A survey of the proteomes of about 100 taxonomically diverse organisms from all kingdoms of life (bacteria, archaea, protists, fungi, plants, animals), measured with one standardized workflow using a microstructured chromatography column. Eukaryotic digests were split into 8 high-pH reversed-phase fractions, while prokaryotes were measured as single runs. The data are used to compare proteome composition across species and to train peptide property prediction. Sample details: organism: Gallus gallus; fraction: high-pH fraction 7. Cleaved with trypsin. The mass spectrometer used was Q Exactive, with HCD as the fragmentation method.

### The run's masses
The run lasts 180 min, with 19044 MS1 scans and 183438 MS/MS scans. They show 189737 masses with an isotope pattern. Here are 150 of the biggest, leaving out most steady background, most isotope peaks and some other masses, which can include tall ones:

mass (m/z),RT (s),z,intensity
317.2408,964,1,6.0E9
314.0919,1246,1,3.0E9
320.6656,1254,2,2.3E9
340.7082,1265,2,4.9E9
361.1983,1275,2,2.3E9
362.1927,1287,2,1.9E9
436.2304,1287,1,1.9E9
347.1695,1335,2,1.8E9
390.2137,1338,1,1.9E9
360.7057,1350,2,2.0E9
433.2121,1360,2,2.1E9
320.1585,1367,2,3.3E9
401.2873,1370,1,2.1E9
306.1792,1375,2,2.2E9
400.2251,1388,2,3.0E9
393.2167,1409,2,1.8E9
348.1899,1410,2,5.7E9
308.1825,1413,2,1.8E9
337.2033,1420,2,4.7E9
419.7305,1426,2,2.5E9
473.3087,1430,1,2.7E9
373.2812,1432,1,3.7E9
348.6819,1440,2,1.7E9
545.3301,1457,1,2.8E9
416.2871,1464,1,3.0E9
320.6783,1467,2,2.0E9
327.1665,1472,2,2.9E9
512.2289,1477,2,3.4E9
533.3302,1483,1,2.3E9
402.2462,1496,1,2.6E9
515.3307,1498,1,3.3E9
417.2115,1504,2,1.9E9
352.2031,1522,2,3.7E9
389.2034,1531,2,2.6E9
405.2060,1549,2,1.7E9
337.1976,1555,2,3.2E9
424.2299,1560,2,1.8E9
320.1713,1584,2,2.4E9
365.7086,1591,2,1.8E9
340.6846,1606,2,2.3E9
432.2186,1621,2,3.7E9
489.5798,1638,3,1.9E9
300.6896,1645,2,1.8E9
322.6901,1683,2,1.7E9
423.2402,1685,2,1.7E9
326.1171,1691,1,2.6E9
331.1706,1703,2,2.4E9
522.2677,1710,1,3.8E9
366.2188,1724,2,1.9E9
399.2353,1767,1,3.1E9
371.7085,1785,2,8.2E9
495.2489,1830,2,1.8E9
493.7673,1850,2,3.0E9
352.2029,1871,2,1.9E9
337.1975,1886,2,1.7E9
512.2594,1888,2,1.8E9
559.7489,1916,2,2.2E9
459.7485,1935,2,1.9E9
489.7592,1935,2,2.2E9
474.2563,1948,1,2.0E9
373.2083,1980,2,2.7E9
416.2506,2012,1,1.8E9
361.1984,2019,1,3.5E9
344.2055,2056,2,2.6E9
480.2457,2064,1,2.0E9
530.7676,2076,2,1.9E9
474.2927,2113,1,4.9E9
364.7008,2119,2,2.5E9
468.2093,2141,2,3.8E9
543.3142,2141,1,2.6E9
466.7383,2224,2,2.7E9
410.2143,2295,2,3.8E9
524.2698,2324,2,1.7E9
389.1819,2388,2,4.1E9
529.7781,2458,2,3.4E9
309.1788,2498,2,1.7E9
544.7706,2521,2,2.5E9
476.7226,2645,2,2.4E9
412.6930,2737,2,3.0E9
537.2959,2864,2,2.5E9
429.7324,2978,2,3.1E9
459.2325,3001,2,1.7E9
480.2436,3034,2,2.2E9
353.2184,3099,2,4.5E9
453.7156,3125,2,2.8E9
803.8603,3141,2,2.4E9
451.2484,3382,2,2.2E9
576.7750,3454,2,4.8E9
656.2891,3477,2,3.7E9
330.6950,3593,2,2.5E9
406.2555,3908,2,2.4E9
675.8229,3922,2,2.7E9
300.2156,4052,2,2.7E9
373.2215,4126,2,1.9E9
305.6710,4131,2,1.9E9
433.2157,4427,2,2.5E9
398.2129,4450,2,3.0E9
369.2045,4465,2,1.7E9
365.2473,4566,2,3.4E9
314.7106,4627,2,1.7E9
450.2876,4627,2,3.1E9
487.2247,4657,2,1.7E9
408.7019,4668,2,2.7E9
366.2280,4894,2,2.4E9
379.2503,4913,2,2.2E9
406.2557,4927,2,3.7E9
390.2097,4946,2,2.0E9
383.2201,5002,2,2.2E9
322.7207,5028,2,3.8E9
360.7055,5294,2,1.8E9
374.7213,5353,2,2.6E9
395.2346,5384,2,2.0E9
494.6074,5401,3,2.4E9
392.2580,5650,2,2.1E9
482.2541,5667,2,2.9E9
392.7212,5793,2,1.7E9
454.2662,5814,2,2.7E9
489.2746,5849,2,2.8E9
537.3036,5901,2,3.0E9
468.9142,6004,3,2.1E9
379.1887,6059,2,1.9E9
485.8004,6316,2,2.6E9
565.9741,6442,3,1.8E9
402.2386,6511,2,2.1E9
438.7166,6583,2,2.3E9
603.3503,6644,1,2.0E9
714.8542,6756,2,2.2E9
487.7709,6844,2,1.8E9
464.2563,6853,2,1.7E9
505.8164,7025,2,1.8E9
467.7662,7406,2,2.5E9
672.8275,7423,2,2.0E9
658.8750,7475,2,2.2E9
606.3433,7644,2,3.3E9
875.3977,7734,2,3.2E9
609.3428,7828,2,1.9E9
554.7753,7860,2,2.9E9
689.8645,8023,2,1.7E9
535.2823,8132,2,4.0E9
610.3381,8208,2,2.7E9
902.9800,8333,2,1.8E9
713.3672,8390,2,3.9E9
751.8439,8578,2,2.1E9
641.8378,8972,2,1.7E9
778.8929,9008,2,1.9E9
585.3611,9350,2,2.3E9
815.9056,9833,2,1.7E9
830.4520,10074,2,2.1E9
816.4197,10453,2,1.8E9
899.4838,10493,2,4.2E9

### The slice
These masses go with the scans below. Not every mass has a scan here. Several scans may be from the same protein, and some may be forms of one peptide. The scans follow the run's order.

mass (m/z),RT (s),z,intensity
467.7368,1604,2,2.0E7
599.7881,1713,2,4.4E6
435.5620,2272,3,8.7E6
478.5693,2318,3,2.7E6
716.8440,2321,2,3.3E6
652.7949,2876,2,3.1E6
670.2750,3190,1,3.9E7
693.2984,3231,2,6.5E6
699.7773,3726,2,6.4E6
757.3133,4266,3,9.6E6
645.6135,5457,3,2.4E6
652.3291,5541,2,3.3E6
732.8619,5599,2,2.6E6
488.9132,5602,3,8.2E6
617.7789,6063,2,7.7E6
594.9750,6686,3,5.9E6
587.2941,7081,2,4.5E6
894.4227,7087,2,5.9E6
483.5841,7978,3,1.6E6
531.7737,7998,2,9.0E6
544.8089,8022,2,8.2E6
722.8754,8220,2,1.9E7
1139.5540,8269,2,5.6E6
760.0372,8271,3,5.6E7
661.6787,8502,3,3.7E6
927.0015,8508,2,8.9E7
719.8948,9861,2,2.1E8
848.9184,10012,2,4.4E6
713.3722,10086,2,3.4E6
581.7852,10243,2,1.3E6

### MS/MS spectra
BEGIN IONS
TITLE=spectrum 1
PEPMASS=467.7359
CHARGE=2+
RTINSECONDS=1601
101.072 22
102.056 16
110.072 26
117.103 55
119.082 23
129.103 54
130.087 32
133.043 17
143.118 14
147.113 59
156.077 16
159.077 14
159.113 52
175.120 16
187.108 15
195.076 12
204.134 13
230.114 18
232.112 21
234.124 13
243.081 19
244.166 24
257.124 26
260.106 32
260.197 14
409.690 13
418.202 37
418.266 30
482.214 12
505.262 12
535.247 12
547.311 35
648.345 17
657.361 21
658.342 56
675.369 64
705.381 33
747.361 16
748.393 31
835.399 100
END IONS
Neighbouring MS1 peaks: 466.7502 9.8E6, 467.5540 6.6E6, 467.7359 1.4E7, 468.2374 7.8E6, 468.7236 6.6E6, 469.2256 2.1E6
Assignments: {"y(1) +K": 147.113, "y(2) +L": 260.197, "y(4) +GT": 418.266, "y(5) +E": 547.311, "y(6) +Q": 675.369, "y(7) +C(+57.02)": 835.399, "y(7)(2+)": 418.202, "b(2) +VC(+57.02)": 260.106, "y(1)-H2O": 129.103, "y(1)-NH3": 130.087, "y(6)-H2O": 657.361, "y(6)-NH3": 658.342, "y(7)-NH3(2+)": 409.690, "a(2)": 232.112, "internal GT": 159.077, "imm. Q": 101.072, "imm. E": 102.056, "imm. C(cam)": 133.043}
Best match: VC(+57.02)QEGTLK
Confidence: firm, 99%
Source protein: Phosphatidylinositol 4-kinase alpha (PI4KA, A0A8V0ZYM1)

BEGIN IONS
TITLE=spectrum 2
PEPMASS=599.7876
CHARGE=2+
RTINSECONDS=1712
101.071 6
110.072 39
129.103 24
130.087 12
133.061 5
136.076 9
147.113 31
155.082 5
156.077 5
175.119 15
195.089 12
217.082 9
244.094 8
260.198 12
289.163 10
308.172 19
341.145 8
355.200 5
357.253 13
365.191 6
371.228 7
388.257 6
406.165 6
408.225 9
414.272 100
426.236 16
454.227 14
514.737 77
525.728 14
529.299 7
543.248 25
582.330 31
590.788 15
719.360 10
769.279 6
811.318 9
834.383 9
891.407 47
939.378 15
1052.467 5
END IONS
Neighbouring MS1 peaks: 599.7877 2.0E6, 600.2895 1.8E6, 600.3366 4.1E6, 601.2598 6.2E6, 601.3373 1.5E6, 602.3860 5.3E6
Assignments: {"y(1) +K": 147.113, "y(2) +L": 260.198, "y(3) +Q": 388.257, "y(6) +SED": 719.360, "y(7) +D": 834.383, "y(8) +G": 891.407, "y(9)(2+) +H": 514.737, "y(10)(2+) +G": 543.248, "b(3) +LGH": 308.172, "b(4) +G": 365.191, "b(8)": 811.318, "b(8)(2+)": 406.165, "b(9) +Q": 939.378, "b(10) +L": 1052.467, "y(1)-H2O": 129.103, "y(1)-NH3": 130.087, "y(3)-NH3": 371.228, "parent-H2O(2+)": 590.788, "internal GH": 195.089, "internal SE": 217.082, "internal DQ": 244.094, "imm. Q": 101.071, "imm. H": 110.072}
Best match: LGHGDSEDQLK
Confidence: firm, 99%
Source protein: E3 ubiquitin-protein ligase HERC2 (HERC2, A0A8V0XEM6)

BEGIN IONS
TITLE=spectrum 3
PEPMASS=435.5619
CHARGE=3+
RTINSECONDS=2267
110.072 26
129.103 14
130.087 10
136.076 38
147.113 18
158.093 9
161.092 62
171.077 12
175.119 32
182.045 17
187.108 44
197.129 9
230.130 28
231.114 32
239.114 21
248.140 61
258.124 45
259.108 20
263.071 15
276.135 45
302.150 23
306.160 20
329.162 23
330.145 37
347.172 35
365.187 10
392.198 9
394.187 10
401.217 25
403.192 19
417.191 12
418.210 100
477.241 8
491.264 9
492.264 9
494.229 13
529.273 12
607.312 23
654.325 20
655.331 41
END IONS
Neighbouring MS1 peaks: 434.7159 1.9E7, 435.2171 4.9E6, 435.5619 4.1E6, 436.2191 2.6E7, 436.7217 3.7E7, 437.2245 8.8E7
Assignments: {"y(1) +R": 175.119, "y(3) +PE": 401.217, "y(4) +Q": 529.273, "y(8)(2+)": 477.241, "b(2) +TH": 239.114, "y(1)-NH3": 158.093, "imm. H": 110.072}
Best match: THLSLSHQPER
Confidence: good, 90%
Source protein: Monofunctional C1-tetrahydrofolate synthase, mitochondrial (MTHFD1L, A0A8V0XSP4)

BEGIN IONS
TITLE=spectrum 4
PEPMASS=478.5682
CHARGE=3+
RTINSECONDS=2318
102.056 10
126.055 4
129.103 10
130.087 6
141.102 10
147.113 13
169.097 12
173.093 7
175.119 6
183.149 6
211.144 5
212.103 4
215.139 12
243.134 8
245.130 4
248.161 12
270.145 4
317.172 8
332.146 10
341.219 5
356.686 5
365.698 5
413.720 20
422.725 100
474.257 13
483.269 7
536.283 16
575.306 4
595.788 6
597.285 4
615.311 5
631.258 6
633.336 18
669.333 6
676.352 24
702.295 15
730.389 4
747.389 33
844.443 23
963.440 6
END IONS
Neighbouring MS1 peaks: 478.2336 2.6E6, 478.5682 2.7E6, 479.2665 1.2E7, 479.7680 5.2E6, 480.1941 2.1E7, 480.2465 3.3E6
Assignments: {"y(1) +R": 175.119, "y(4) +PTY": 536.283, "y(5) +P": 633.336, "y(5)(2+)": 317.172, "y(6) +P": 730.389, "y(6)(2+)": 365.698, "b(5)": 631.258, "b(6) +A": 702.295, "imm. E": 102.056}
Best match: KDEEEAPPPTYR at M+2
Confidence: good, 85%
Other candidates: something unlisted - speculative, 15%
Source protein: E3 ubiquitin-protein ligase HERC2 (HERC2, A0A8V0XEM6)

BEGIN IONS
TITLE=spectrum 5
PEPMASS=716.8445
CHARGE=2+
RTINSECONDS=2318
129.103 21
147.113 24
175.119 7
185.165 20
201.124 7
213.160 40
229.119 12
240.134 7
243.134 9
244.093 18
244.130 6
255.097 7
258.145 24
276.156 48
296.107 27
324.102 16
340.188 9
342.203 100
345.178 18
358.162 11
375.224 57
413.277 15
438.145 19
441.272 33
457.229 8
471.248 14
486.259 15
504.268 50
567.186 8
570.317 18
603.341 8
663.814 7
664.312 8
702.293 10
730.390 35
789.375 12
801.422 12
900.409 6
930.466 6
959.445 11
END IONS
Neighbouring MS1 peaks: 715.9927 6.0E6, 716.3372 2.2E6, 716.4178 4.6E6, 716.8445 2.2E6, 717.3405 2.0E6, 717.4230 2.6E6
Assignments: {"y(1) +R": 175.119, "y(6)": 730.390, "y(7) +A": 801.422, "y(8) +E": 930.466, "b(2) +KD": 244.130, "b(6)": 702.293, "y(8)-NH3(2+)": 457.229, "a(3)": 345.178}
Best match: KDEEEAPPPTYR at M+1
Confidence: good, 90%
Source protein: E3 ubiquitin-protein ligase HERC2 (HERC2, A0A8V0XEM6)

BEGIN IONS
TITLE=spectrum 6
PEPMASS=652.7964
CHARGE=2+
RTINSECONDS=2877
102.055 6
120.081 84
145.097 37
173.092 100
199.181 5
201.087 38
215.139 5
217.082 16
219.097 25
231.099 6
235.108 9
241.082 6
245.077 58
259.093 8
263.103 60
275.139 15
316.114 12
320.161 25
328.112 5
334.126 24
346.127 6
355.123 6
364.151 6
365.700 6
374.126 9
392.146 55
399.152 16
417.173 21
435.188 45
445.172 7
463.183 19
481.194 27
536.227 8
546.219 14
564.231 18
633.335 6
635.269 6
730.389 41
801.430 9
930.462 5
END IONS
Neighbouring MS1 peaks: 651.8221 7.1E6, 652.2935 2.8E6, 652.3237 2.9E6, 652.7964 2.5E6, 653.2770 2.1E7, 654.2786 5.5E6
Assignments: {"y(5)": 633.335, "y(6) +P": 730.389, "y(6)(2+)": 365.700, "y(7) +A": 801.430, "y(8) +E": 930.462, "b(2) +DE": 245.077, "b(3) +E": 374.126, "a(2)": 217.082, "a(3)": 346.127, "imm. E": 102.055}
Best match: DEEEAPPPTYR at M+1
Confidence: firm, 99%
Source protein: E3 ubiquitin-protein ligase HERC2 (HERC2, A0A8V0XEM6)

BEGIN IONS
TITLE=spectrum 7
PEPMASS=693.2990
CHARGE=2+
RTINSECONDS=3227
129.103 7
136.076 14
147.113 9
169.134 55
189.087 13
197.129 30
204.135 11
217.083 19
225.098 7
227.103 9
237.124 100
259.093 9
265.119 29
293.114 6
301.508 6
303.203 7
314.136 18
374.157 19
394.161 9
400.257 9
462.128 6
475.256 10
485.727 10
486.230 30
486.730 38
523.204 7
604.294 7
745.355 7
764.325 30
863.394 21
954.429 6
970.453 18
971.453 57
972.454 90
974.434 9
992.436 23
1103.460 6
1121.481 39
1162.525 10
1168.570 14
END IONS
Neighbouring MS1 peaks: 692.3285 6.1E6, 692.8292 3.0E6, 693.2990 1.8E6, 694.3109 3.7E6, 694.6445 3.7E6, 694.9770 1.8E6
Assignments: {"y(1) +K": 147.113, "y(2) +G": 204.135, "y(3) +V": 303.203, "y(5) +GD": 475.256, "y(6) +E": 604.294, "y(7) +C(+57.02)": 764.325, "y(8) +V": 863.394, "y(9) +E": 992.436, "y(10) +E": 1121.481, "b(2) +TY": 265.119, "b(3) +E": 394.161, "b(4) +E": 523.204, "y(1)-H2O": 129.103, "y(7)-NH3(2+)": 374.157, "y(9)-H2O": 974.434, "y(10)-H2O": 1103.460, "a(2)": 237.124, "internal EE": 259.093, "internal YE": 293.114, "internal C(+57.02)EGD": 462.128, "imm. Y": 136.076}
Best match: TYEEVC(+57.02)EGDVGK
Confidence: firm, 99%
Source protein: E3 ubiquitin-protein ligase HERC2 (HERC2, A0A8V0XEM6)

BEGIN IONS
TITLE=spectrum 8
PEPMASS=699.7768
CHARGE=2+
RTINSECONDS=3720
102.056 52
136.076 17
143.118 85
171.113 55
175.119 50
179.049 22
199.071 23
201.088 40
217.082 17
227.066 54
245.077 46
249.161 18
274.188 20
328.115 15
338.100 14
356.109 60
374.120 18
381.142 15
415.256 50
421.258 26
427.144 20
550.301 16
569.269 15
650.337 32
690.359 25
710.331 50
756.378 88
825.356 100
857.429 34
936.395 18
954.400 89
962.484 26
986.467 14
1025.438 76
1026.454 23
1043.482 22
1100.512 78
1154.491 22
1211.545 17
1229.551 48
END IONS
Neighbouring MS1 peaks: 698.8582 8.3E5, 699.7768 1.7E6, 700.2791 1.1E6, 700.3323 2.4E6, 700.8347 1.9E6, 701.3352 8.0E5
Assignments: {"y(1) +R": 175.119, "y(2) +V": 274.188, "y(3) +F": 421.258, "y(4) +E": 550.301, "y(5) +C(+57.02)": 710.331, "y(6) +D": 825.356, "y(7) +E": 954.400, "y(8) +A": 1025.438, "y(9) +E": 1154.491, "b(2) +ED": 245.077, "b(3) +E": 374.120, "y(7)-H2O": 936.395, "b(2)-H2O": 227.066, "b(3)-H2O": 356.109, "b(4)-H2O": 427.144, "a(1)": 102.056, "a(2)": 217.082, "internal EA": 201.088}
Best match: EDEAEDC(+57.02)EFVR
Confidence: firm, 99%
Source protein: GB1/RHD3-type G domain-containing protein (GBP4L, A0A8V1ADN6)

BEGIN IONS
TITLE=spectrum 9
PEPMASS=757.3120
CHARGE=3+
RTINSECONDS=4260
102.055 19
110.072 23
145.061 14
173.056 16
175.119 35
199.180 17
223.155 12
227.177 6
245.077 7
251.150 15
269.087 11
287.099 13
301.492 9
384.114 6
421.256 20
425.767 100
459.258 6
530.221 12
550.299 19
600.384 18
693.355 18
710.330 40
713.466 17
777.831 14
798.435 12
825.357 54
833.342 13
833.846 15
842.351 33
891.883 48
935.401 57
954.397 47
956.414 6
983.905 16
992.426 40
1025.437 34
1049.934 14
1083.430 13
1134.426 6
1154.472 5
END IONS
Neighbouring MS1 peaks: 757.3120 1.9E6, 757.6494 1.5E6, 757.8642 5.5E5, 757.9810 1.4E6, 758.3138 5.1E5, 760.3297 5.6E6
Against scan 8, this peptide measures about 871.38 Da heavier. Recurring here: scan 8's y(1), y(3), y(4), y(5), y(6), y(7), y(8) and y(9).
Assignments: {"y(1) +R": 175.119, "y(3) +FV": 421.256, "y(4) +E": 550.299, "y(5) +C(+57.02)": 710.330, "y(6) +D": 825.357, "y(7) +E": 954.397, "y(8) +A": 1025.437, "y(9) +E": 1154.472, "y(12)(2+) +RED": 777.831, "y(13)(2+) +E": 842.351, "y(14)(2+) +V": 891.883, "y(15)(2+) +S": 935.401, "y(16)(2+) +N": 992.426, "b(2) +DG": 173.056, "b(3) +N": 287.099, "y(13)-H2O(2+)": 833.342, "y(16)-NH3(2+)": 983.905, "b(3)-H2O": 269.087, "b(4)-NH3": 384.114, "a(2)": 145.061, "internal ED": 245.077, "internal ERED": 530.221, "imm. E": 102.055, "y(13)-H2O(2+) M+1": 833.846}
Best match: DGNNSVEREDEAEDC(+57.02)EFVR
Confidence: firm, 99%
Source protein: GB1/RHD3-type G domain-containing protein (GBP4L, A0A8V1ADN6)

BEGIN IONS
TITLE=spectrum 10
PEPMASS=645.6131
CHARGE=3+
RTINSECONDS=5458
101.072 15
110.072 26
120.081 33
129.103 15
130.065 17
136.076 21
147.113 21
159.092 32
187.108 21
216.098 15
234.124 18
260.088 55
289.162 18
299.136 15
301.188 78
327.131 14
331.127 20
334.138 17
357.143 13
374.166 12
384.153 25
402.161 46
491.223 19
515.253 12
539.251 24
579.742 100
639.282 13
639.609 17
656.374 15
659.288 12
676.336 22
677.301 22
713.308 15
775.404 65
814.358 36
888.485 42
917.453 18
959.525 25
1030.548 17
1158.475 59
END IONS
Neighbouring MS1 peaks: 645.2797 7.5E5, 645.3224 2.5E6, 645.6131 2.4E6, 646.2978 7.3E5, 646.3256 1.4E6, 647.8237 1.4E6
Assignments: {"y(3) +GGR": 289.162, "y(7)": 814.358, "y(10) +PC(+57.02)S": 1158.475, "y(10)(2+)": 579.742, "b(2) +QS": 216.098, "b(5) +GAF": 491.223, "b(4)-NH3": 327.131, "b(13)-H2O(2+)": 713.308, "a(1)": 101.072, "parent-H2O(3+)": 639.282, "parent-NH3(3+)": 639.609, "internal SDG": 260.088, "internal AFD": 334.138, "imm. H": 110.072, "imm. F": 120.081, "imm. W": 159.092}
Best match: QSGAFDAVPC(+57.02)SHWSDGGR at M+1
Confidence: good, 90%
Source protein: Monofunctional C1-tetrahydrofolate synthase, mitochondrial (MTHFD1L, A0A8V0XSP4)

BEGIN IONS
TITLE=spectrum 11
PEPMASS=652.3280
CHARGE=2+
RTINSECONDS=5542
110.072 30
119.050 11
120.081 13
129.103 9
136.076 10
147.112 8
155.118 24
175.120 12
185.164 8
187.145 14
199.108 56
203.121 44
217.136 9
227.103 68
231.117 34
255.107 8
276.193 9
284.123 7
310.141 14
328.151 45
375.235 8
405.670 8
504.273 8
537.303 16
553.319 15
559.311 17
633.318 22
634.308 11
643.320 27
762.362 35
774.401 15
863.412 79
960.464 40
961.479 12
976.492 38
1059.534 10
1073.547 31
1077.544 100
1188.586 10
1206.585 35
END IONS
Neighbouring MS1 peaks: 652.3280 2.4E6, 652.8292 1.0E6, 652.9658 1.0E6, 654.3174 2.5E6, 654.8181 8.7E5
Assignments: {"y(1) +R": 175.120, "y(3) +IS": 375.235, "y(4) +E": 504.273, "y(5) +E": 633.318, "y(6) +E": 762.362, "y(7) +T": 863.412, "y(8) +L": 976.492, "y(9) +T": 1077.544, "y(10) +E": 1206.585, "b(2) +PE": 227.103, "b(3) +T": 328.151, "y(9)-H2O": 1059.534, "y(10)-H2O": 1188.586, "b(3)-H2O": 310.141, "a(2)": 199.108, "parent-H2O(2+)": 643.320}
Best match: PETLTEEEISR
Confidence: good, 90%
Source protein: Monofunctional C1-tetrahydrofolate synthase, mitochondrial (MTHFD1L, A0A8V0XSP4)

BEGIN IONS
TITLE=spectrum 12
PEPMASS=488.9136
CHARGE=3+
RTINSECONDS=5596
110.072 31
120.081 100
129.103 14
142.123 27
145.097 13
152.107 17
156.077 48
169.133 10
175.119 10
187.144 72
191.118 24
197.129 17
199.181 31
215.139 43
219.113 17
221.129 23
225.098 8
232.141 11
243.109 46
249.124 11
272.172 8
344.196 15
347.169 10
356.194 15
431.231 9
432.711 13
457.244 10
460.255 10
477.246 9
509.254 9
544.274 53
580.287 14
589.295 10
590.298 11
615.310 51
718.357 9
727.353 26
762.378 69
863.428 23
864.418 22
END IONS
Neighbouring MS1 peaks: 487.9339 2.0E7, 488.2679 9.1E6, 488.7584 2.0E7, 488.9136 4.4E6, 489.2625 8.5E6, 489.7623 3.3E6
Assignments: {"y(1) +R": 175.119, "y(4) +GYN": 509.254, "y(5) +A": 580.287, "y(6) +F": 727.353, "y(7) +H": 864.418, "y(7)(2+)": 432.711, "a(2)": 145.097, "imm. H": 110.072, "imm. F": 120.081}
Best match: ATESVLHFAGYNR
Confidence: fair, 80%
Other candidates: something unlisted - speculative, 20%
Source protein: Phosphatidylinositol 4-kinase alpha (PI4KA, A0A8V0ZYM1), if the peptide is right

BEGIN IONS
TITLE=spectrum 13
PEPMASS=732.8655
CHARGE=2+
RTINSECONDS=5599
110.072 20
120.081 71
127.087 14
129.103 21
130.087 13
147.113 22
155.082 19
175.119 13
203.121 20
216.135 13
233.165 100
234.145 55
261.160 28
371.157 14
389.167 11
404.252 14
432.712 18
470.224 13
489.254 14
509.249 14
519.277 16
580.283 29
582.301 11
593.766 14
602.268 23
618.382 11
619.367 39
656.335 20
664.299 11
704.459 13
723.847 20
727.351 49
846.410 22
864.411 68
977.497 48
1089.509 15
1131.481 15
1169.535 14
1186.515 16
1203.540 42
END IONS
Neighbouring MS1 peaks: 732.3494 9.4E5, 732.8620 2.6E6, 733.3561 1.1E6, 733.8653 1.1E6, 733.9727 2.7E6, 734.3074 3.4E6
Assignments: {"y(1) +R": 175.119, "y(4) +GYN": 509.249, "y(5) +A": 580.283, "y(6) +F": 727.351, "y(7) +H": 864.411, "y(7)(2+)": 432.712, "y(8) +L": 977.497, "y(8)(2+)": 489.254, "y(10)(2+) +SV": 582.301, "b(4)": 389.167, "b(2)-H2O": 155.082, "b(4)-H2O": 371.157, "b(5)-H2O": 470.224, "imm. H": 110.072, "imm. F": 120.081}
Best match: ATESVLHFAGYNR
Confidence: firm, 99%
Source protein: Phosphatidylinositol 4-kinase alpha (PI4KA, A0A8V0ZYM1)

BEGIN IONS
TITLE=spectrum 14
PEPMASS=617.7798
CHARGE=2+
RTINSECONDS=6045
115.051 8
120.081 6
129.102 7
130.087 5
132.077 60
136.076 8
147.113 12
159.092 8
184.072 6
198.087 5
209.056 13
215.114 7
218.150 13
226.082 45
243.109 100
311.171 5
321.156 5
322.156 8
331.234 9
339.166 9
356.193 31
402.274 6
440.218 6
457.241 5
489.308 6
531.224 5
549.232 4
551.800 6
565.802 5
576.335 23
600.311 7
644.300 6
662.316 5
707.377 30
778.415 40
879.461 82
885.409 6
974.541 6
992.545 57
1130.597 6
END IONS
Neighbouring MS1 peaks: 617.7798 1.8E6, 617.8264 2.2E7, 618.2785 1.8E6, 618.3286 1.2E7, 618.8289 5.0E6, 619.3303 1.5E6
Assignments: no assignments
Best match: unknown
Some peaks fit a peptide that may have been co-isolated: NQLTAMSSALAK/2 at m/z 617.83, with y(1) 147.113, y(2) 218.150, b(2) 243.109, y(3) 331.234, b(3) 356.193, y(4) 402.274, b(4) 457.241, y(6) 576.335, y(7) 707.377, y(8) 778.415, y(9) 879.461, y(10) 992.545

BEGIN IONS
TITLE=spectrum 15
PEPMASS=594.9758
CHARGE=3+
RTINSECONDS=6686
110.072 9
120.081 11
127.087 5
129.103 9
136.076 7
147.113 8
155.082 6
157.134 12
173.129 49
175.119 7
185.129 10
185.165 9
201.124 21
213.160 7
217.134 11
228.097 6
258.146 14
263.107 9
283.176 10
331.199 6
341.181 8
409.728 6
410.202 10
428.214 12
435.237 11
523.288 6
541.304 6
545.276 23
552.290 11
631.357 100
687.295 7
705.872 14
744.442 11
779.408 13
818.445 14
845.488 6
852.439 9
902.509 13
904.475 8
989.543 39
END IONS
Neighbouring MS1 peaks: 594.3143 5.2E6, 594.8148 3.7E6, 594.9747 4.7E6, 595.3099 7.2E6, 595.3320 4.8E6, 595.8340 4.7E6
Assignments: {"y(1) +K": 147.113, "y(9)": 904.475, "y(14)(2+)": 705.872, "y(15)(2+) +F": 779.408, "y(16)(3+) +P": 552.290, "y(1)-H2O": 129.103, "imm. H": 110.072, "imm. F": 120.081}
Best match: AGPFANIAHGNSSILADK
Confidence: tentative, 60%
Other candidates: something unlisted - tentative, 40%
Source protein: Monofunctional C1-tetrahydrofolate synthase, mitochondrial (MTHFD1L, A0A8V0XSP4), if the peptide is right

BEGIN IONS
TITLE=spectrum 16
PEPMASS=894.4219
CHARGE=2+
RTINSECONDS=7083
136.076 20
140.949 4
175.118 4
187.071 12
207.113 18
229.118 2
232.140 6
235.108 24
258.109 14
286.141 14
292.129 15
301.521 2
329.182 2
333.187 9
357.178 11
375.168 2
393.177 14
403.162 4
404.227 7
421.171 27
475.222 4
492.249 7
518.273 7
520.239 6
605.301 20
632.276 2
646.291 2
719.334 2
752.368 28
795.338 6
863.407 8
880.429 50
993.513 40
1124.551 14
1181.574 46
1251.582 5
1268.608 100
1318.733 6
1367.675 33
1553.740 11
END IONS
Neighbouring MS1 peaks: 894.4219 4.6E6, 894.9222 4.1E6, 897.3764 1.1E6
Assignments: {"y(1) +R": 175.118, "y(2) +G": 232.140, "y(3) +T": 333.187, "y(4) +A": 404.227, "y(5) +N": 518.273, "y(6) +S": 605.301, "y(7) +F": 752.368, "y(8) +Q": 880.429, "y(9) +I": 993.513, "y(10) +M": 1124.551, "y(11) +G": 1181.574, "y(12) +S": 1268.608, "y(13) +V": 1367.675, "y(15) +GE": 1553.740, "b(2) +YA": 235.108, "b(3) +G": 292.129, "b(4) +E": 421.171, "b(5) +V": 520.239, "b(8) +SGM": 795.338, "y(8)-NH3": 863.407, "y(12)-NH3": 1251.582, "b(4)-H2O": 403.162, "a(2)": 207.113, "a(4)": 393.177, "a(5)": 492.249, "internal GE": 187.071, "internal EV": 229.118, "internal AGE": 258.109, "internal GEV": 286.141, "internal AGEV": 357.178, "internal VSGM": 375.168, "imm. Y": 136.076}
Best match: YAGEVSGMIQFSNATGR
Confidence: firm, 99%
Source protein: Phosphatidylinositol 4-kinase alpha (PI4KA, A0A8V0ZYM1)

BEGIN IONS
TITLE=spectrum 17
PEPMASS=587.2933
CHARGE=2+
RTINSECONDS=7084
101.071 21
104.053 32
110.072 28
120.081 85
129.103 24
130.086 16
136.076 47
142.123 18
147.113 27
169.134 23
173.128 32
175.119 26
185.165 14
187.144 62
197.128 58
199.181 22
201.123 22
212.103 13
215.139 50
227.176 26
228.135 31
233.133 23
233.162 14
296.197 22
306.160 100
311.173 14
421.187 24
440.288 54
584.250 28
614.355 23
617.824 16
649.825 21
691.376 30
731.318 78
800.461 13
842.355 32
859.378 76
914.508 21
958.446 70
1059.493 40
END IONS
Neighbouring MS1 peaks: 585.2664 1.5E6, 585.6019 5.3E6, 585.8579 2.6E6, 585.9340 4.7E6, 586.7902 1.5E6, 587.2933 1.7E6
Assignments: {"y(1) +R": 175.119, "y(2) +M": 306.160, "y(3) +D": 421.187, "y(4) +Y": 584.250, "y(5) +F": 731.318, "y(6) +Q": 859.378, "y(7) +V": 958.446, "y(8) +T": 1059.493, "b(2) +IT": 215.139, "y(6)-NH3": 842.355, "b(2)-H2O": 197.128, "b(3)-H2O": 296.197, "a(2)": 187.144, "internal TV-CO": 173.128, "internal TV": 201.123, "internal VQ": 228.135, "imm. Q": 101.071, "imm. M": 104.053, "imm. F": 120.081, "imm. Y": 136.076}
Best match: ITVQFYDMR at M+1
Confidence: firm, 99%
Source protein: E3 ubiquitin-protein ligase HERC2 (HERC2, A0A8V0XEM6)

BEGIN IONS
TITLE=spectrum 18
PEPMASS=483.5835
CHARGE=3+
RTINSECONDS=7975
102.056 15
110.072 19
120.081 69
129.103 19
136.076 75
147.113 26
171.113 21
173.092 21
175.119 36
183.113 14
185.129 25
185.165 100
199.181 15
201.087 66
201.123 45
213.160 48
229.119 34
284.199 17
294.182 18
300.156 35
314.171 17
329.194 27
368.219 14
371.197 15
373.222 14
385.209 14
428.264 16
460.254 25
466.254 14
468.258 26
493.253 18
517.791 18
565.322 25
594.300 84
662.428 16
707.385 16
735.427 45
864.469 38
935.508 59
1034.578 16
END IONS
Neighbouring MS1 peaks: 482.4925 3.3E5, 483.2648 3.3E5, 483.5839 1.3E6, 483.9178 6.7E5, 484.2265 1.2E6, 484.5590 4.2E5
Assignments: {"y(1) +R": 175.119, "y(3) +W(+3.99)Q": 493.253, "y(4) +T": 594.300, "y(5) +I": 707.385, "b(2) +LD": 229.119, "a(2)": 201.123}
Best match: LDIDPSTITW(+3.99)QR
Confidence: tentative, 40%
Other candidates: something unlisted - tentative, 60%
Source protein: Monofunctional C1-tetrahydrofolate synthase, mitochondrial (MTHFD1L, A0A8V0XSP4), if the peptide is right

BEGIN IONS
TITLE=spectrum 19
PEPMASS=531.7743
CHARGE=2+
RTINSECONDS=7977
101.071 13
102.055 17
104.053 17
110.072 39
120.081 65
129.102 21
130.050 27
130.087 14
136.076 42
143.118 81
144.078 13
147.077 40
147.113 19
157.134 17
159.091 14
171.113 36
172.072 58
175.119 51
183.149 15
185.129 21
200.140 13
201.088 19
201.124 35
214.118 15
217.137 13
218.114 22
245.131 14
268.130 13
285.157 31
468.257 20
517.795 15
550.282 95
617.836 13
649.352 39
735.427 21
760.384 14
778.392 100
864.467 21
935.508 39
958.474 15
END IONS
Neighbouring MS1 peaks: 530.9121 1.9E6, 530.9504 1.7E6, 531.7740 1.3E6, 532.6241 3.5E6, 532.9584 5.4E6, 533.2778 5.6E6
Assignments: {"y(1) +R": 175.119, "y(4) +PFM": 550.282, "y(5) +V": 649.352, "y(6) +E": 778.392, "b(2) +NG": 172.072, "b(3) +I": 285.157, "y(6)-H2O": 760.384, "b(3)-NH3": 268.130, "a(2)": 144.078, "internal GI-CO": 143.118, "internal GI": 171.113, "internal PF": 245.131, "imm. E": 102.055, "imm. M": 104.053, "imm. F": 120.081}
Best match: NGIEVPFMR
Confidence: firm, 99%
Source protein: Phosphatidylinositol 4-kinase alpha (PI4KA, A0A8V0ZYM1)

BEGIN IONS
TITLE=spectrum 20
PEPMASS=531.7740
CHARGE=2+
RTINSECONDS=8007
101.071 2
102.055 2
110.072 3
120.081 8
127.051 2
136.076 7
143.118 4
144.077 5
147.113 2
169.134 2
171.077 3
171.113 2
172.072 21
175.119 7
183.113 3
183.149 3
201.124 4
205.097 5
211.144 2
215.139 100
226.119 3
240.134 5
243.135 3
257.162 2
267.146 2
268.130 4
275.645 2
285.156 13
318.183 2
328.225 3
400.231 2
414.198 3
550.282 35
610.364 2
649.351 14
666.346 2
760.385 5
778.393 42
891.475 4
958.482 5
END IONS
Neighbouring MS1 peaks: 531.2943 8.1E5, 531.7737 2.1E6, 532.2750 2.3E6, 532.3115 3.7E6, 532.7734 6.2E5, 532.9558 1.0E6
The same precursor as scan 19. Shared peaks include scan 19's b(2), b(3), y(1), y(4), y(5) and y(6).
Assignments: {"y(1) +R": 175.119, "y(4) +PFM": 550.282, "y(4)(2+)": 275.645, "y(5) +V": 649.351, "y(6) +E": 778.393, "y(7) +I": 891.475, "b(2) +NG": 172.072, "b(3) +I": 285.156, "b(4) +E": 414.198, "y(6)-H2O": 760.385, "b(3)-H2O": 267.146, "b(3)-NH3": 268.130, "a(2)": 144.077, "a(3)": 257.162, "internal GI-CO": 143.118, "internal GI": 171.113, "internal IE-CO": 215.139, "internal IE": 243.135, "imm. E": 102.055, "imm. F": 120.081}
Best match: NGIEVPFMR
Confidence: firm, 99%
Source protein: Phosphatidylinositol 4-kinase alpha (PI4KA, A0A8V0ZYM1)

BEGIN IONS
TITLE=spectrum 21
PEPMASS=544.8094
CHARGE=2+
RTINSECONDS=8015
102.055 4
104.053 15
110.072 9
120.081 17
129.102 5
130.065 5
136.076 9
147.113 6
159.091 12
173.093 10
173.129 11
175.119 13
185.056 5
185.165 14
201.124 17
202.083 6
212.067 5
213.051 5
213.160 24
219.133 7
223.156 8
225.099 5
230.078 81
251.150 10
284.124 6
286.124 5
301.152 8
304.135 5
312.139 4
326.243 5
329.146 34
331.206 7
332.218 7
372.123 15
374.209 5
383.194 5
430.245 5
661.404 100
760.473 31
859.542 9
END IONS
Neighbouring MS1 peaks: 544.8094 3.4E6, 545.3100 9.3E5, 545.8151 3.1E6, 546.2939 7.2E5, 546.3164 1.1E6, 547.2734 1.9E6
Assignments: {"y(1) +R": 175.119, "y(5)": 661.404, "y(5)(2+)": 331.206, "y(6) +V": 760.473, "y(7) +V": 859.542, "b(2) +DN": 230.078, "b(3) +V": 329.146, "b(2)-H2O": 212.067, "b(2)-NH3": 213.051, "a(2)": 202.083, "a(3)": 301.152, "internal PYL": 374.209, "imm. Y": 136.076}
Best match: DNVVPYLLR
Confidence: firm, 98%
Source protein: Phosphatidylinositol 4-kinase alpha (PI4KA, A0A8V0ZYM1)

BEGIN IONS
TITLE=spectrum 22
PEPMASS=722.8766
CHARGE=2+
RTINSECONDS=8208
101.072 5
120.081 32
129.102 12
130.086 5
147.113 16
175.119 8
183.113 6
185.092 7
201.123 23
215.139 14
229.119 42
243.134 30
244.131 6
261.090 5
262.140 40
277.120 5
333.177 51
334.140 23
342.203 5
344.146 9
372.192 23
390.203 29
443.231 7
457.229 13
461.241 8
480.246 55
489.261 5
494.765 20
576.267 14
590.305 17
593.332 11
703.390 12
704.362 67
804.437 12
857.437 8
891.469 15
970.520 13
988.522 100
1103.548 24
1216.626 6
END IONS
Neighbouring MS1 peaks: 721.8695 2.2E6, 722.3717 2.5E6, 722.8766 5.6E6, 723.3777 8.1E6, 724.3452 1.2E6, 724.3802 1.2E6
Assignments: {"y(1) +R": 175.119, "y(3) +WQ": 489.261, "y(4) +T": 590.305, "y(5) +I": 703.390, "y(6) +T": 804.437, "y(7) +S": 891.469, "y(8) +P": 988.522, "y(8)(2+)": 494.765, "y(9) +D": 1103.548, "y(10) +I": 1216.626, "b(2) +LD": 229.119, "b(3) +I": 342.203, "b(4) +D": 457.229, "y(8)-H2O": 970.520, "a(2)": 201.123, "internal DID": 344.146, "imm. Q": 101.072}
Best match: LDIDPSTITWQR
Confidence: firm, 99%
Source protein: Monofunctional C1-tetrahydrofolate synthase, mitochondrial (MTHFD1L, A0A8V0XSP4)

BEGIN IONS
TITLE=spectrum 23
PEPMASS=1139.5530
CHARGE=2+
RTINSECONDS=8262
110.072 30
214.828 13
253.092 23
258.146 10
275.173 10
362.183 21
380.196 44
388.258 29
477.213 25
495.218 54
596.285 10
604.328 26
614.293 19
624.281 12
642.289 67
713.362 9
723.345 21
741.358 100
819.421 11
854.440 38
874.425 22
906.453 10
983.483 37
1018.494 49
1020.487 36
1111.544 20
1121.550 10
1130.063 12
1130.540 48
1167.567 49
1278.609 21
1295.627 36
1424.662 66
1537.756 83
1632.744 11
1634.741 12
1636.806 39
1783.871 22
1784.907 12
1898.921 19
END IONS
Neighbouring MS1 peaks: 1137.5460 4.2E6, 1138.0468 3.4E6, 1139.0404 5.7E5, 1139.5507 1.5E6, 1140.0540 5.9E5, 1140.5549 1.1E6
Assignments: {"y(2) +QK": 275.173, "y(3) +L": 388.258, "y(5) +SE": 604.328, "y(7) +SQ": 819.421, "y(8) +S": 906.453, "y(9) +N": 1020.487, "y(10) +F": 1167.567, "y(11) +Q": 1295.627, "y(12) +E": 1424.662, "y(13) +L": 1537.756, "y(14) +V": 1636.806, "y(15) +F": 1783.871, "y(16) +D": 1898.921, "y(17)(2+) +H": 1018.494, "b(3) +EIH": 380.196, "b(4) +D": 495.218, "b(5) +F": 642.289, "b(6) +V": 741.358, "b(7) +L": 854.440, "b(8) +E": 983.483, "b(9) +Q": 1111.544, "y(2)-NH3": 258.146, "y(11)-NH3": 1278.609, "b(3)-H2O": 362.183, "b(4)-H2O": 477.213, "b(5)-H2O": 624.281, "b(6)-H2O": 723.345, "a(5)": 614.293, "a(6)": 713.362, "parent-H2O(2+)": 1130.540, "internal HD": 253.092, "imm. H": 110.072}
Best match: EIHDFVLEQFNSSQSELQK
Confidence: firm, 99%
Source protein: Phosphatidylinositol 4-kinase alpha (PI4KA, A0A8V0ZYM1)

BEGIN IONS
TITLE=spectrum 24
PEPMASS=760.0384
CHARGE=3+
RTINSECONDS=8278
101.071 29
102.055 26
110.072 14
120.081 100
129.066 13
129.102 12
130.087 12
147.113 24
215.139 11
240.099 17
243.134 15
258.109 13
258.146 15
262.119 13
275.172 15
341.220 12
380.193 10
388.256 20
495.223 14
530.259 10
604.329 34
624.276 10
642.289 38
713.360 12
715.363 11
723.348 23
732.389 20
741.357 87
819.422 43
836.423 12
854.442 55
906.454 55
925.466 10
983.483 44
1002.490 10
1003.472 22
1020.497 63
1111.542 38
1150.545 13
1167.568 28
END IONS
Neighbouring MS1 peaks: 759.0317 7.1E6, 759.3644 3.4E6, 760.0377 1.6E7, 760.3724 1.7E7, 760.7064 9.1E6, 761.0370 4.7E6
Same neutral mass as scan 23, in a different charge state and at about the same time. Shared peaks include that scan's b(9), y(2), y(3), y(5), y(7), y(8), y(9) and y(10).
Assignments: {"y(1) +K": 147.113, "y(2) +Q": 275.172, "y(3) +L": 388.256, "y(5) +SE": 604.329, "y(6) +Q": 732.389, "y(7) +S": 819.422, "y(8) +S": 906.454, "y(9) +N": 1020.497, "y(10) +F": 1167.568, "b(2) +EI": 243.134, "b(3) +H": 380.193, "b(4) +D": 495.223, "b(5) +F": 642.289, "b(6) +V": 741.357, "b(7) +L": 854.442, "b(8) +E": 983.483, "b(9) +Q": 1111.542, "y(1)-H2O": 129.102, "y(1)-NH3": 130.087, "y(2)-NH3": 258.146, "y(6)-NH3": 715.363, "y(9)-NH3": 1003.472, "y(10)-NH3": 1150.545, "b(5)-H2O": 624.276, "b(6)-H2O": 723.348, "b(7)-H2O": 836.423, "a(1)": 102.055, "a(2)": 215.139, "a(6)": 713.360, "internal EQ-H2O": 240.099, "internal EQ": 258.109, "internal FN": 262.119, "imm. Q": 101.071, "imm. H": 110.072, "imm. F": 120.081}
Best match: EIHDFVLEQFNSSQSELQK
Confidence: firm, 99%
Source protein: Phosphatidylinositol 4-kinase alpha (PI4KA, A0A8V0ZYM1)

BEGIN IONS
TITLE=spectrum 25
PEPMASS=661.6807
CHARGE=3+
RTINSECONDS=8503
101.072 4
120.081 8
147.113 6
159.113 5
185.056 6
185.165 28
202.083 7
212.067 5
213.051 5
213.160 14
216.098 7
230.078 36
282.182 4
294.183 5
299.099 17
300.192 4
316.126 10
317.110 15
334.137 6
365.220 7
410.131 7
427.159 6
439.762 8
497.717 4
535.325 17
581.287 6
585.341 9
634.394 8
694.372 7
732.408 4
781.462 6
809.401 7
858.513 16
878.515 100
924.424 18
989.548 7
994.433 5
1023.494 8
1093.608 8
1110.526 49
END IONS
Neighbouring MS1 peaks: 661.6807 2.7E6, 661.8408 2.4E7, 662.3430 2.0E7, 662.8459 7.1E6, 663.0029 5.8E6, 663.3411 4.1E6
Assignments: {"y(1) +K": 147.113, "y(3)(2+) +GL": 159.113, "y(8)": 858.513, "y(3)-NH3": 300.192, "b(10)-H2O": 994.433, "b(10)-H2O(2+)": 497.717, "imm. Q": 101.072}
Best match: LGHGSSEDQTIPMLVTGLK
Confidence: tentative, 60%
Other candidates: something unlisted - tentative, 40%
Source protein: E3 ubiquitin-protein ligase HERC2 (HERC2, A0A8V0XEM6), if the peptide is right
Likely co-fragmented peptide: DNSQPFVGLAFK/2 at m/z 661.84, with b(2) 230.078, y(2) 294.183, b(3) 317.110, y(3) 365.220, y(5) 535.325, y(6) 634.394, y(7) 781.462, y(8) 878.515, y(10) 1093.608

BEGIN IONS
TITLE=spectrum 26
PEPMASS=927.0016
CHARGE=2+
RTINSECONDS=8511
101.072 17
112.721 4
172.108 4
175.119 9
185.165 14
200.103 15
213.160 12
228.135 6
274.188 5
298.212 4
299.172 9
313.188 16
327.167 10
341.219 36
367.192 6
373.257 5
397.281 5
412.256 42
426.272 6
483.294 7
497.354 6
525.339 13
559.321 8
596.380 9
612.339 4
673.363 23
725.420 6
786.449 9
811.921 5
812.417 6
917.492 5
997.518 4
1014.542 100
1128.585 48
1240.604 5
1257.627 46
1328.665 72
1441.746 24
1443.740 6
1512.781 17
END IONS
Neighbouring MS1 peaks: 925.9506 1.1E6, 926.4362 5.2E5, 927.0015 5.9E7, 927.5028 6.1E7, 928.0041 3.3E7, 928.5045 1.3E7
Assignments: {"y(1) +R": 175.119, "y(2) +V": 274.188, "y(3) +V": 373.257, "y(11)": 1328.665, "y(12) +I": 1441.746, "y(13) +A": 1512.781, "b(3) +GLG": 228.135, "b(4) +I": 341.219, "b(5) +A": 412.256, "b(6) +I": 525.339, "internal IAI": 298.212}
Best match: GLGIAIRTM(+15.99)FTDTSVVR
Confidence: fair, 75%
Other candidates: something unlisted - speculative, 25%
Source protein: Magnesium transporter NIPA4 isoform X1 (nipal4, F1QHP8, Danio rerio), if the peptide is right

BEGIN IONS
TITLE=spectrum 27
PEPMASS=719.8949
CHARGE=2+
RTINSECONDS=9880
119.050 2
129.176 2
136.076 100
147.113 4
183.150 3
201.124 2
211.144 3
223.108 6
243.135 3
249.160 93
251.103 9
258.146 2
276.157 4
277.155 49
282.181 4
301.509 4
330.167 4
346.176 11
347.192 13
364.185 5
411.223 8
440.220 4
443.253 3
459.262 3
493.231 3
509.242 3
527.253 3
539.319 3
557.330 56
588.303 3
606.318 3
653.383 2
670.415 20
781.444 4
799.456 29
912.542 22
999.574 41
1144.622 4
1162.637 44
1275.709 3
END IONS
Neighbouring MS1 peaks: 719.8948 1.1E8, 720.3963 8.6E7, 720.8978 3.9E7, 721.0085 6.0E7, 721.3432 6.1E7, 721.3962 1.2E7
Assignments: {"y(1) +K": 147.113, "y(2) +E": 276.157, "y(3) +A": 347.192, "y(5) +PI": 557.330, "y(6) +L": 670.415, "y(7) +E": 799.456, "y(8) +L": 912.542, "y(9) +S": 999.574, "y(10) +Y": 1162.637, "b(2) +YL": 277.155, "b(3) +Y": 440.220, "b(4) +S": 527.253, "y(2)-H2O": 258.146, "y(3)-NH3": 330.167, "y(4)-NH3": 443.253, "y(5)-H2O": 539.319, "y(6)-NH3": 653.383, "y(7)-H2O": 781.444, "y(10)-H2O": 1144.622, "b(4)-H2O": 509.242, "a(2)": 249.160, "internal LP-CO": 183.150, "internal SL": 201.124, "internal LP": 211.144, "internal YS-CO": 223.108, "internal LE": 243.135, "internal YS": 251.103, "internal PIA": 282.181, "internal LYS-H2O": 346.176, "internal LYS": 364.185, "internal PIAE": 411.223, "internal YSLE": 493.231, "imm. Y": 136.076}
Best match: YLYSLELPIAEK
Confidence: firm, 99%
Source protein: Monofunctional C1-tetrahydrofolate synthase, mitochondrial (MTHFD1L, A0A8V0XSP4)

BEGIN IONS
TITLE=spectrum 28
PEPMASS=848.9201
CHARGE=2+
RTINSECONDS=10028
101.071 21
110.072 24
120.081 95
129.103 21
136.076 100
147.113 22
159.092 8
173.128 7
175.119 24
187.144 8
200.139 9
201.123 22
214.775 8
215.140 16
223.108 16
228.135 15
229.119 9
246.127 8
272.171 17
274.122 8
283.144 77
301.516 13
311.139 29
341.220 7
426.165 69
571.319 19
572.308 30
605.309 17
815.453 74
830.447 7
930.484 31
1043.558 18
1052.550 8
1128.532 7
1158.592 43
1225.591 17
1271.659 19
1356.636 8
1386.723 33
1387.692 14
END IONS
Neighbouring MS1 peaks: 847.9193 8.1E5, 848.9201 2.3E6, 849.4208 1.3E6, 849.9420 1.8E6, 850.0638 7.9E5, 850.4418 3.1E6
Assignments: {"y(1) +K": 147.113, "y(5)": 605.309, "y(7) +PI": 815.453, "y(8) +D": 930.484, "y(9) +L": 1043.558, "y(10) +D": 1158.592, "y(11) +I": 1271.659, "y(12) +D": 1386.723, "b(2) +FY": 311.139, "b(3) +D": 426.165, "y(1)-H2O": 129.103, "a(2)": 283.144, "internal IT-CO": 187.144, "internal DI-CO": 201.123, "internal IT": 215.140, "internal DI": 229.119, "imm. F": 120.081, "imm. Y": 136.076}
Best match: FYDIDLDPITEEVK
Confidence: firm, 99%
Source protein: Monofunctional C1-tetrahydrofolate synthase, mitochondrial (MTHFD1L, A0A8V0XSP4)

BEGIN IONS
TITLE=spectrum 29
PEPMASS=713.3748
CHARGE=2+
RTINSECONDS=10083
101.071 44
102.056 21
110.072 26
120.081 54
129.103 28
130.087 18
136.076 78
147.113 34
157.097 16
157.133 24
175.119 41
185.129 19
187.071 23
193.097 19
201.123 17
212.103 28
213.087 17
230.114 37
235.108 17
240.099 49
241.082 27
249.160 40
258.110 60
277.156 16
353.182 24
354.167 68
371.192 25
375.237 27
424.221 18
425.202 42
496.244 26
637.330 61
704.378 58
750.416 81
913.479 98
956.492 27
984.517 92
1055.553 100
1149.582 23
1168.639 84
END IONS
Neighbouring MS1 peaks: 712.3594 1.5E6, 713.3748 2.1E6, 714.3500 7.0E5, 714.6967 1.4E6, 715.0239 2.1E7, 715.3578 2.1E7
Assignments: {"y(1) +R": 175.119, "y(3) +TV": 375.237, "y(5) +FD": 637.330, "y(6) +I": 750.416, "y(7) +Y": 913.479, "y(8) +A": 984.517, "y(9) +A": 1055.553, "y(10) +L": 1168.639, "b(2) +QE": 258.110, "b(3) +L": 371.192, "b(2)-H2O": 240.099, "b(2)-NH3": 241.082, "b(3)-H2O": 353.182, "b(3)-NH3": 354.167, "b(4)-H2O": 424.221, "b(4)-NH3": 425.202, "b(5)-NH3": 496.244, "a(1)": 101.071, "a(2)": 230.114, "internal LA-CO": 157.133, "internal LA": 185.129, "internal TV": 201.123, "internal AY": 235.108, "internal YI-CO": 249.160, "internal YI": 277.156, "imm. E": 102.056, "imm. F": 120.081, "imm. Y": 136.076}
Best match: QELAAYIFDTVR
Confidence: firm, 99%
Source protein: GB1/RHD3-type G domain-containing protein (GBP4L, A0A8V1ADN6)

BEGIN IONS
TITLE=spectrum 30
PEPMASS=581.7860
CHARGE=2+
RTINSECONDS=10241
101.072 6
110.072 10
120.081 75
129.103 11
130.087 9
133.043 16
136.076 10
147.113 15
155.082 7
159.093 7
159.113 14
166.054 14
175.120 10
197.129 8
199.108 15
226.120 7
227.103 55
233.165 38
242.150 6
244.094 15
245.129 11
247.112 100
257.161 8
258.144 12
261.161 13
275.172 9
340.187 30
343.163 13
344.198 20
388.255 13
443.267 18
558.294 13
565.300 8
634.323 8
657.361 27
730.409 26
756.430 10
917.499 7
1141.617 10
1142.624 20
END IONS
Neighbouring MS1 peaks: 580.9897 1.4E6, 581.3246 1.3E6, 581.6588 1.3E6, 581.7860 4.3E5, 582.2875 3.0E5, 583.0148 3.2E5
Assignments: {"y(2) +PM": 247.112, "b(2) +VP": 197.129, "b(3) +F": 344.198, "b(4) +V": 443.267, "b(6) +VD": 657.361, "b(7) +V": 756.430, "internal PFVVD": 558.294, "imm. F": 120.081, "imm. C(cam)": 133.043}
Best match: VPFVVDVC(+57.02)PM
Confidence: firm, 99%
Source protein: E3 ubiquitin-protein ligase HERC2 (HERC2, A0A8V0XEM6)

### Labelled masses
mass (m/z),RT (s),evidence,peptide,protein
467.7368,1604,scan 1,VC(+57.02)QEGTLK,PI4KA
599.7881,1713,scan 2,LGHGDSEDQLK,HERC2
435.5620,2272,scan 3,THLSLSHQPER,MTHFD1L
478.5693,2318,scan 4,KDEEEAPPPTYR at M+2,HERC2
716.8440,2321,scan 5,KDEEEAPPPTYR at M+1,HERC2
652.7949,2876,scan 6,DEEEAPPPTYR at M+1,HERC2
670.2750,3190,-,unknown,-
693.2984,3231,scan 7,TYEEVC(+57.02)EGDVGK,HERC2
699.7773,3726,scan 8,EDEAEDC(+57.02)EFVR,GBP4L
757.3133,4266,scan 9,DGNNSVEREDEAEDC(+57.02)EFVR,GBP4L
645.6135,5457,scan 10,QSGAFDAVPC(+57.02)SHWSDGGR at M+1,MTHFD1L
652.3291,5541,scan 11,PETLTEEEISR,MTHFD1L
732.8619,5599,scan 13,ATESVLHFAGYNR,PI4KA
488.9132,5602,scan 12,ATESVLHFAGYNR (uncertain),"PI4KA, if the peptide is right"
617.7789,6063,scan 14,unknown,-
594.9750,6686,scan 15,AGPFANIAHGNSSILADK (uncertain),"MTHFD1L, if the peptide is right"
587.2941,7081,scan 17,ITVQFYDMR at M+1,HERC2
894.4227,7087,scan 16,YAGEVSGMIQFSNATGR,PI4KA
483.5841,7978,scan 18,LDIDPSTITW(+3.99)QR (only a guess),"MTHFD1L, if the peptide is right"
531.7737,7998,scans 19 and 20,NGIEVPFMR,PI4KA
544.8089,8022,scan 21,DNVVPYLLR,PI4KA
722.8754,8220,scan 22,LDIDPSTITWQR,MTHFD1L
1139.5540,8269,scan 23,EIHDFVLEQFNSSQSELQK,PI4KA
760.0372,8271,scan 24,EIHDFVLEQFNSSQSELQK,PI4KA
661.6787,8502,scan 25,LGHGSSEDQTIPMLVTGLK (uncertain),"HERC2, if the peptide is right"
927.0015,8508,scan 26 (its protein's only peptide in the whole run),GLGIAIRTM(+15.99)FTDTSVVR (uncertain),"nipal4, if the peptide is right (rests on one peptide)"
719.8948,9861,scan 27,YLYSLELPIAEK,MTHFD1L
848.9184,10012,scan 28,FYDIDLDPITEEVK,MTHFD1L
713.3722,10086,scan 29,QELAAYIFDTVR,GBP4L
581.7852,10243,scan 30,VPFVVDVC(+57.02)PM,HERC2

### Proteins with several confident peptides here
- Scans 1, 13, 16, 19, 20, 21, 23 and 24: 6 peptides of Phosphatidylinositol 4-kinase alpha (PI4KA, A0A8V0ZYM1). These scans cover residues 115-123, 266-273, 419-437, 1124-1136, 1170-1186 and 1263-1271 of its 2123 residues. Scan 12 may belong here too.
- Scans 2, 4, 5, 6, 7, 17 and 30: 6 peptides of E3 ubiquitin-protein ligase HERC2 (HERC2, A0A8V0XEM6). These scans cover residues 83-94, 784-793, 2240-2248, 2581-2592 and 4123-4133 of its 4834 residues. Scan 25 may belong here too.
- Scans 3, 10, 11, 22, 27 and 28: 6 peptides of Monofunctional C1-tetrahydrofolate synthase, mitochondrial (MTHFD1L, A0A8V0XSP4). These scans cover residues 511-521, 525-536, 780-797, 818-829, 871-881 and 923-936 of its 939 residues. Scans 15 and 18 may belong here too.
- Scans 8, 9 and 29: 3 peptides of GB1/RHD3-type G domain-containing protein (GBP4L, A0A8V1ADN6). These scans cover residues 228-246 and 660-671 of its 693 residues.